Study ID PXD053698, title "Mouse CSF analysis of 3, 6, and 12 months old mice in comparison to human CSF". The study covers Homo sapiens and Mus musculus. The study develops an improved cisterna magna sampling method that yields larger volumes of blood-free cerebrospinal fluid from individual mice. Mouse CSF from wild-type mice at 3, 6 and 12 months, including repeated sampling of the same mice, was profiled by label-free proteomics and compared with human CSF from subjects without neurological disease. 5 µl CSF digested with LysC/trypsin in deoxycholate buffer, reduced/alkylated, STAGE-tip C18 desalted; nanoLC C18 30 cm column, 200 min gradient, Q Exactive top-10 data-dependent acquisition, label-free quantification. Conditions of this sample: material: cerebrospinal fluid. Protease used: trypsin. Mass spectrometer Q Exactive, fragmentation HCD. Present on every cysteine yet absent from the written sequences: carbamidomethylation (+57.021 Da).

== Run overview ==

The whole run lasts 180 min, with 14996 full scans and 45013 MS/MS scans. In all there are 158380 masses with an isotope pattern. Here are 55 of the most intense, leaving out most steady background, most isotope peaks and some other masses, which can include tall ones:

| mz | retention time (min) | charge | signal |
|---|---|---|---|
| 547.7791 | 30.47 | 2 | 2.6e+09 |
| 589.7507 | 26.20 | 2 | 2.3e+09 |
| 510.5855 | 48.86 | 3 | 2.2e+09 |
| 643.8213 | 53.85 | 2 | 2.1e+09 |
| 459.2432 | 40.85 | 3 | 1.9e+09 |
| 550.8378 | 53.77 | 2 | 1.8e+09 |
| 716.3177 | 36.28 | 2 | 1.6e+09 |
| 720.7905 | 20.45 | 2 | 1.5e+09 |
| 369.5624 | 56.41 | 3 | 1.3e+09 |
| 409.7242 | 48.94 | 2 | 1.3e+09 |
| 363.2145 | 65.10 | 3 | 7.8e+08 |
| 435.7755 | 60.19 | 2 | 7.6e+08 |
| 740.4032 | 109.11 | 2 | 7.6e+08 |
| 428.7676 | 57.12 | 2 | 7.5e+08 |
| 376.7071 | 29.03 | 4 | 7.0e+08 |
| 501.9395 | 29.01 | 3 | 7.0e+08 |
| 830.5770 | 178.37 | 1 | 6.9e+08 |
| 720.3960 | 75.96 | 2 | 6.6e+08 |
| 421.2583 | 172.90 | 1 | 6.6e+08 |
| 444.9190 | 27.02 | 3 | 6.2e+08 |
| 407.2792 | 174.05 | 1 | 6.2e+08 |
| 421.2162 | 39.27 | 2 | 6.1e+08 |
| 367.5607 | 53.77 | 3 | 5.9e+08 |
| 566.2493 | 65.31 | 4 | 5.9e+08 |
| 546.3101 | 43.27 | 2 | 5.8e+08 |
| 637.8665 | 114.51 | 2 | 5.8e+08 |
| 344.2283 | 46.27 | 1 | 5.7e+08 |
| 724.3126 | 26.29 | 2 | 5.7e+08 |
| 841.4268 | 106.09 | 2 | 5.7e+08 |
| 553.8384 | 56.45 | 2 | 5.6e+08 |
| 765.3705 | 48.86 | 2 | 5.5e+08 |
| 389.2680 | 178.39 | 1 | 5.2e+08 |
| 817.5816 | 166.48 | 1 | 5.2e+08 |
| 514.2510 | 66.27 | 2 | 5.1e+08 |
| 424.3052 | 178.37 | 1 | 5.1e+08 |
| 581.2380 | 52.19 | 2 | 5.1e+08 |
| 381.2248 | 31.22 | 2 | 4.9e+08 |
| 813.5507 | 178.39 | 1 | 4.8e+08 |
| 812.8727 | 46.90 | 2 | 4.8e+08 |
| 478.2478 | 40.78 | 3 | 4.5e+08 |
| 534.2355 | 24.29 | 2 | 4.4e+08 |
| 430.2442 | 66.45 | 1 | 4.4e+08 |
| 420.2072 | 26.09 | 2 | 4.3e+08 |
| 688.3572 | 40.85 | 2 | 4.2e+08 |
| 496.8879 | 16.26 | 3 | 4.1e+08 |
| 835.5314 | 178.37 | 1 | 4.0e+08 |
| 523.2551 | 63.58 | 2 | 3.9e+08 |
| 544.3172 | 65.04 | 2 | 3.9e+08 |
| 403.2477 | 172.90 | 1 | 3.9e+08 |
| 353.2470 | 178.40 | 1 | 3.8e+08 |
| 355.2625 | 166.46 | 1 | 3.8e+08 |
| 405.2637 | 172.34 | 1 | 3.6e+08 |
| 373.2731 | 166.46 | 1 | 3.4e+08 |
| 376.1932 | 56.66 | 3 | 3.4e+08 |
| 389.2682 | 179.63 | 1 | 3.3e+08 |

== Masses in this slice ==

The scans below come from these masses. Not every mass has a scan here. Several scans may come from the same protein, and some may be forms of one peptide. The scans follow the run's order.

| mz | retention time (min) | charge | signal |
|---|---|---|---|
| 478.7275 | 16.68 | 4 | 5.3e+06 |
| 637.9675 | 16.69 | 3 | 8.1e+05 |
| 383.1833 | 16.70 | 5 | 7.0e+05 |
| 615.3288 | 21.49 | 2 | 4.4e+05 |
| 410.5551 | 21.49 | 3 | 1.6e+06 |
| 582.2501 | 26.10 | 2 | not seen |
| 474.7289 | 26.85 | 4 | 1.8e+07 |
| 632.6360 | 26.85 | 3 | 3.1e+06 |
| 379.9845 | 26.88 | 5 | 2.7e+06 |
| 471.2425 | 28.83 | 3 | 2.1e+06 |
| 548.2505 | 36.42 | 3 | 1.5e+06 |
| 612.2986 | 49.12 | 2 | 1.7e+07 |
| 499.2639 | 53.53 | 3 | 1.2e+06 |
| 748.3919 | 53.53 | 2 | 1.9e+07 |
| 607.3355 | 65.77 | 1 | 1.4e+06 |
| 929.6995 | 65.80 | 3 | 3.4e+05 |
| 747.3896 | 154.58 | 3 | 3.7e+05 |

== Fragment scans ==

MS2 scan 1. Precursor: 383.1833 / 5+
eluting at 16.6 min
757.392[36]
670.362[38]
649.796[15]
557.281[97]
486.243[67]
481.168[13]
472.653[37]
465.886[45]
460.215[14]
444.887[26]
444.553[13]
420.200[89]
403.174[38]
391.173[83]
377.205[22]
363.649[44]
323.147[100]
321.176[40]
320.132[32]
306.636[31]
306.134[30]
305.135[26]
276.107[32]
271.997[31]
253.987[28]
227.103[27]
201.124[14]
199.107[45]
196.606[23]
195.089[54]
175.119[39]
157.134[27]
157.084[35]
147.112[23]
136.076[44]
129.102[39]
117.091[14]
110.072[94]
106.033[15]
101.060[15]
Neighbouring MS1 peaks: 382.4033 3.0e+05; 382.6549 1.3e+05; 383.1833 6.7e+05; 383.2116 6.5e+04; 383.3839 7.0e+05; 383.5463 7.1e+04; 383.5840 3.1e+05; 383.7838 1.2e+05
Shortlist:
* GHQPPPEM[+15.9949]AGHSLASSHR (high)
From: Calsyntenin-3 (Clstn3, Q99JH7)
Labelled peaks: 110.072 -> imm(H), 175.119 -> y1, 195.089 -> b2, 199.107 -> int(PE-CO), 201.124 -> int(SL), 227.103 -> int(PE), 305.135 -> b3-H2O, 323.147 -> b3, 403.174 -> b4-NH3, 420.200 -> b4, 465.886 -> y13³⁺, 486.243 -> y4, 557.281 -> y5, 649.796 -> y12²⁺, 670.362 -> y6, 757.392 -> y7

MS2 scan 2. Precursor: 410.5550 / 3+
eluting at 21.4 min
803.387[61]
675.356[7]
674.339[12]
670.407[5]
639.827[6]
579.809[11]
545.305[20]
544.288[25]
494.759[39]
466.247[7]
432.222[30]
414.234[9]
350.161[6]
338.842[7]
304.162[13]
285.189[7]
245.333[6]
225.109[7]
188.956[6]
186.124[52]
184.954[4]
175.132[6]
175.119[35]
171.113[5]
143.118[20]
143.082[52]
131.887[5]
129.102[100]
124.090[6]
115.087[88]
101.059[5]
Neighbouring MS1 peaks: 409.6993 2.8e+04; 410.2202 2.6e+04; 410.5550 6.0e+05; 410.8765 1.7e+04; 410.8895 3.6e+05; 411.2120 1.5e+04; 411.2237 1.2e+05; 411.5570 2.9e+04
Shortlist:
* AAVGKEEIQER (high)
From: Spectrin alpha chain, erythrocytic 1 (Spta1, P08032)
Labelled peaks: 115.087 -> a2, 143.082 -> b2, 143.118 -> int(AV-CO), 171.113 -> int(AV), 175.119 -> y1, 186.124 -> int(GK), 304.162 -> y2, 414.234 -> int(VGKE), 432.222 -> y3, 466.247 -> y7²⁺, 494.759 -> y8²⁺, 544.288 -> y9²⁺, 545.305 -> y4, 579.809 -> y10²⁺, 674.339 -> y5, 803.387 -> y6

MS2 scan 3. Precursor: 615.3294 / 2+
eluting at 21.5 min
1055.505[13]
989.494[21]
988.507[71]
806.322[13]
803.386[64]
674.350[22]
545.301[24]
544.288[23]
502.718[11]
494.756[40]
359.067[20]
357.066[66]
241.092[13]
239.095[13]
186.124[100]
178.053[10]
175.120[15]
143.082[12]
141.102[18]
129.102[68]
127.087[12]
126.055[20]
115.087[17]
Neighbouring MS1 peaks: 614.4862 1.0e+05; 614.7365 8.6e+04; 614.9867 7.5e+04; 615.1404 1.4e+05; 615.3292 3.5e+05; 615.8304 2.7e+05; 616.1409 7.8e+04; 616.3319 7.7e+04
The same neutral mass as scan 2, at another charge and at about the same time. Recurring here: that scan's b2, y1, y4, y5, y6, y8²⁺ and y9²⁺.
Shortlist:
* AAVGKEEIQER (high)
From: Spectrin alpha chain, erythrocytic 1 (Spta1, P08032)
Labelled peaks: 115.087 -> a2, 143.082 -> b2, 175.120 -> y1, 186.124 -> int(GK), 494.756 -> y8²⁺, 544.288 -> y9²⁺, 545.301 -> y4, 674.350 -> y5, 803.386 -> y6, 988.507 -> y8

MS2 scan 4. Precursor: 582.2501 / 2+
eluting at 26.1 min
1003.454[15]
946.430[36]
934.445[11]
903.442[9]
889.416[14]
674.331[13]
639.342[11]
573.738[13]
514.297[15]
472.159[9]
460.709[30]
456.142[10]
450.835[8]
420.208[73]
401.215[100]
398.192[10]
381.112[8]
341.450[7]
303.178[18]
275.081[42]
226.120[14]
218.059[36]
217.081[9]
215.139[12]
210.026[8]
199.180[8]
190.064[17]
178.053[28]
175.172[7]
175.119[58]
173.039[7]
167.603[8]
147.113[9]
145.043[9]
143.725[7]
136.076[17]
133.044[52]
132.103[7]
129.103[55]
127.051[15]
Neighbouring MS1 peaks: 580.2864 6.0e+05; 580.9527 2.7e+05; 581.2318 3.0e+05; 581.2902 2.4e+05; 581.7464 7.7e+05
Shortlist:
* CGGGGTCIPER (high)
From: Low-density lipoprotein receptor-related protein 8 (Lrp8, Q924X6)
Labelled peaks: 133.044 -> a1, 175.119 -> y1, 190.064 -> a2, 218.059 -> b2, 275.081 -> b3, 401.215 -> y3, 472.159 -> b6-H2O, 514.297 -> y4, 573.738 -> precursor-NH3²⁺, 674.331 -> y5, 889.416 -> y8, 946.430 -> y9, 1003.454 -> y10

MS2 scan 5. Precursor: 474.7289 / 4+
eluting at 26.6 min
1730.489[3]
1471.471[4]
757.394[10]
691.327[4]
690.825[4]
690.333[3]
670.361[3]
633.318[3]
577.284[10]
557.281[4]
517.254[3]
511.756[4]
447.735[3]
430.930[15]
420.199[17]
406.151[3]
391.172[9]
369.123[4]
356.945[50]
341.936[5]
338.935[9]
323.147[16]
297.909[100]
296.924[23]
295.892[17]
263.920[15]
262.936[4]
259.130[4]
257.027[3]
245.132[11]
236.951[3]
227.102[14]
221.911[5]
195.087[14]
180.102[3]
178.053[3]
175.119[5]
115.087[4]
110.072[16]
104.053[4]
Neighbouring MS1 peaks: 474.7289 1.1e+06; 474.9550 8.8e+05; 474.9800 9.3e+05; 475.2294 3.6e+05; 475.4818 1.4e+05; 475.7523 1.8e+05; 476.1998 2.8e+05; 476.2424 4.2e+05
Compared with scan 1, the neutral mass is about 15.99 Da lighter. Recurring here: that scan's b2, b3, b4, y1, y5, y6 and y7.
Shortlist:
* GHQPPPEMAGHSLASSHR (high)
From: Calsyntenin-3 (Clstn3, Q99JH7)
Labelled peaks: 104.053 -> imm(M), 110.072 -> imm(H), 175.119 -> y1, 195.087 -> b2, 259.130 -> b5²⁺, 323.147 -> b3, 420.199 -> b4, 447.735 -> y8²⁺, 511.756 -> y10²⁺, 517.254 -> b5, 557.281 -> y5, 577.284 -> y11²⁺, 670.361 -> y6, 690.333 -> y13²⁺, 757.394 -> y7

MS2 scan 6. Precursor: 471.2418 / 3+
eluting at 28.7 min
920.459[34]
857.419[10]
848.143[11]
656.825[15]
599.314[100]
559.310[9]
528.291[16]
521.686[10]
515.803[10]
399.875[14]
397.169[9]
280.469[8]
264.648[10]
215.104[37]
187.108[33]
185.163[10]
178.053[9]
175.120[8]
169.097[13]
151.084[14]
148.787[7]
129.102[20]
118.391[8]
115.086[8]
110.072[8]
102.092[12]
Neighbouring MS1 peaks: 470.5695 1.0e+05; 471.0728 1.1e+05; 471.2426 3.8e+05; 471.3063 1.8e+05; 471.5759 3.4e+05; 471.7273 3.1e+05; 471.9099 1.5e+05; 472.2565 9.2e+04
Shortlist:
* VDPSRPMTPQQR (fairly high)
From: Adipocyte enhancer-binding protein 1 (Aebp1, Q640N1)
Labelled peaks: 175.120 -> y1, 187.108 -> a2, 215.104 -> b2, 264.648 -> y4²⁺, 528.291 -> y4, 599.314 -> y10²⁺, 656.825 -> y11²⁺

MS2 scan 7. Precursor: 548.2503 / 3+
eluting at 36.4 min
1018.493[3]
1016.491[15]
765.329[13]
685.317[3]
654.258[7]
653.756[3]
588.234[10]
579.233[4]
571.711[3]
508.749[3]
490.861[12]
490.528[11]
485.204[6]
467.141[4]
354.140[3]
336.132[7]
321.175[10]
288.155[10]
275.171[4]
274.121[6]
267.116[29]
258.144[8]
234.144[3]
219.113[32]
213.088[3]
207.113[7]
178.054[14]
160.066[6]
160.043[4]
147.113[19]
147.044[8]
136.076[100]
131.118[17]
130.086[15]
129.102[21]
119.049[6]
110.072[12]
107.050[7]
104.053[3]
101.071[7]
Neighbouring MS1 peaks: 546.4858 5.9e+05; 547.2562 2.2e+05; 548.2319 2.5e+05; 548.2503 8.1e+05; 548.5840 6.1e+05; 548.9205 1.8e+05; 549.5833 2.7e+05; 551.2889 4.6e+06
Shortlist:
* LCESHPDATEDLQK (fairly high)
From: Spectrin alpha chain, erythrocytic 1 (Spta1, P08032)
Labelled peaks: 101.071 -> imm(Q), 110.072 -> imm(H), 129.102 -> y1-H2O, 130.086 -> y1-NH3, 147.113 -> y1, 258.144 -> y2-NH3, 274.121 -> b2, 275.171 -> y2, 336.132 -> int(ESH-H2O), 354.140 -> int(ESH), 508.749 -> y9²⁺, 685.317 -> y12²⁺, 765.329 -> y13²⁺, 1016.491 -> y9

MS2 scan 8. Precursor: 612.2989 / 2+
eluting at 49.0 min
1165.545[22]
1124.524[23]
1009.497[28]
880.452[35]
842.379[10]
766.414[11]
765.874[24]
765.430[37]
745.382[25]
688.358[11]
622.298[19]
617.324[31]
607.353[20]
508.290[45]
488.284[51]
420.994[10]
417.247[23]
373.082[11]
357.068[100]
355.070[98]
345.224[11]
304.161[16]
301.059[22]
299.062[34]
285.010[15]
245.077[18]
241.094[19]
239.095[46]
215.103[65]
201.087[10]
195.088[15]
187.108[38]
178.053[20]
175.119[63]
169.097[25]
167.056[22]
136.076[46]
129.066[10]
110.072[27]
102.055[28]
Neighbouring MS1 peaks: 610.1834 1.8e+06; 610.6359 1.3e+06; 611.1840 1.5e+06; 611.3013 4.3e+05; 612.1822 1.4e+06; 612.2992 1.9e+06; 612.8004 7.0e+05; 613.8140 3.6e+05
Shortlist:
* VDEDGTVYAVR (high)
From: Cadherin-2 (Cdh2, P15116)
Labelled peaks: 102.055 -> imm(E), 136.076 -> imm(Y), 175.119 -> y1, 187.108 -> a2, 215.103 -> b2, 345.224 -> y3, 508.290 -> y4, 607.353 -> y5, 765.430 -> y7, 880.452 -> y8, 1009.497 -> y9, 1124.524 -> y10

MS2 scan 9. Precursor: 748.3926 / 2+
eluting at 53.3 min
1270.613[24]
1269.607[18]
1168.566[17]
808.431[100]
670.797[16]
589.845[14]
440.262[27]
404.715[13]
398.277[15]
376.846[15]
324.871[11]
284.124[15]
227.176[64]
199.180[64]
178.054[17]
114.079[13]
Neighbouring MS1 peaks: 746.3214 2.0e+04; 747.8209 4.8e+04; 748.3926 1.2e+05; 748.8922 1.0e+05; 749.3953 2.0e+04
Shortlist:
* ILTGSSEPEAAPAPR (fairly high)
From: ProSAAS (Pcsk1n, Q9QXV0)
Labelled peaks: 199.180 -> a2, 227.176 -> b2, 404.715 -> y8²⁺, 440.262 -> y4, 808.431 -> y8, 1168.566 -> y12, 1269.607 -> y13, 1270.613 -> y13 isotope

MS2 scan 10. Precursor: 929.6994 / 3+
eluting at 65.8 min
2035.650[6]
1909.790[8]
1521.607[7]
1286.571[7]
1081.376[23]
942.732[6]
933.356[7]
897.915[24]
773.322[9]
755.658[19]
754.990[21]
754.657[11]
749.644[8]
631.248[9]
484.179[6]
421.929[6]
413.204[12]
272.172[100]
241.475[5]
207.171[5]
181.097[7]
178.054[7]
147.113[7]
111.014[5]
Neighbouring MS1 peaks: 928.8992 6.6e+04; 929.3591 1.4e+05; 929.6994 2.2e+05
Shortlist:
* RM[+15.9949]VCDCENPTVDLSCCPECDPR with an M+1 precursor (low)
From: Protein kinase C-binding protein NELL2 (Nell2, Q61220), if the peptide is right
Labelled peaks: 272.172 -> y2, 413.204 -> int(PTVD), 484.179 -> b7²⁺, 631.248 -> b10-H2O²⁺, 773.322 -> y6, 933.356 -> y7, 1081.376 -> b8

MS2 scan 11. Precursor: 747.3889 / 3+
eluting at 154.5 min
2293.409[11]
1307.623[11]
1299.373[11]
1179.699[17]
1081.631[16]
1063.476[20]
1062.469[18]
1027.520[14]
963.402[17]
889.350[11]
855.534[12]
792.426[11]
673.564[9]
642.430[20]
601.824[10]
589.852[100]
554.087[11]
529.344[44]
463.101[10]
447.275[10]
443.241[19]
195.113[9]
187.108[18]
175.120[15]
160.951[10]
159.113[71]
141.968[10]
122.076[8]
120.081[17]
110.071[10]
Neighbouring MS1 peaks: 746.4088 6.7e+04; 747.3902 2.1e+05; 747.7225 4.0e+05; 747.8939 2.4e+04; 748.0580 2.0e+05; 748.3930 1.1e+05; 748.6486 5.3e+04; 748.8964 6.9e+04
Shortlist:
* SVDQDLGPEVPPENVLGALLR and a sodium ion in place of a proton (+21.982 Da), position not fixed by the fragments (low)
From: ProSAAS (Pcsk1n, Q9QXV0), if the peptide is right
Labelled peaks: 159.113 -> a2, 175.120 -> y1, 187.108 -> b2, 195.113 -> int(PP), 529.344 -> y5, 589.852 -> y11²⁺, 642.430 -> y6, 855.534 -> y8, 963.402 -> b9, 1027.520 -> y19²⁺, 1062.469 -> b10, 1063.476 -> b10 isotope, 1081.631 -> y10

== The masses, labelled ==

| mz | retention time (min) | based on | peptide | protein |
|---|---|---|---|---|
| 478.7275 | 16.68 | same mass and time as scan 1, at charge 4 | GHQPPPEM[+15.9949]AGHSLASSHR | Clstn3 |
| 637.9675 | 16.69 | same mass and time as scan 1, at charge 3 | GHQPPPEM[+15.9949]AGHSLASSHR | Clstn3 |
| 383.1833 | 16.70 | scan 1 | GHQPPPEM[+15.9949]AGHSLASSHR | Clstn3 |
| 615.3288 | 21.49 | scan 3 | AAVGKEEIQER | Spta1 |
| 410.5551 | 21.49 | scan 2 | AAVGKEEIQER | Spta1 |
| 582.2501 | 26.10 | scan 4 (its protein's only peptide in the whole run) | CGGGGTCIPER | Lrp8 (rests on one peptide) |
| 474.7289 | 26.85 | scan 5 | GHQPPPEMAGHSLASSHR | Clstn3 |
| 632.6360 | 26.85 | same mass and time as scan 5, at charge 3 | GHQPPPEMAGHSLASSHR | Clstn3 |
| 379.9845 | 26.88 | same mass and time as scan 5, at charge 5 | GHQPPPEMAGHSLASSHR | Clstn3 |
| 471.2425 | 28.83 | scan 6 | VDPSRPMTPQQR | Aebp1 |
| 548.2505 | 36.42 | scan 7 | LCESHPDATEDLQK | Spta1 |
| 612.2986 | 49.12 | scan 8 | VDEDGTVYAVR | Cdh2 |
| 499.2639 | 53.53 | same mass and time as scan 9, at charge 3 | ILTGSSEPEAAPAPR | Pcsk1n |
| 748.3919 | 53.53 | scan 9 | ILTGSSEPEAAPAPR | Pcsk1n |
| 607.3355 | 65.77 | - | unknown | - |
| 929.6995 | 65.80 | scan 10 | RM[+15.9949]VCDCENPTVDLSCCPECDPR with an M+1 precursor (uncertain) | Nell2, if the peptide is right |
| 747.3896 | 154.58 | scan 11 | SVDQDLGPEVPPENVLGALLR and a sodium ion in place of a proton (+21.982 Da), position not fixed by the fragments (only a guess) | Pcsk1n, if the peptide is right |

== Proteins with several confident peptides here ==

- Scans 2, 3 and 7: 2 peptides of Spectrin alpha chain, erythrocytic 1 (Spta1, P08032). These scans cover residues 1247-1260 and 1781-1791 of its 2415 residues.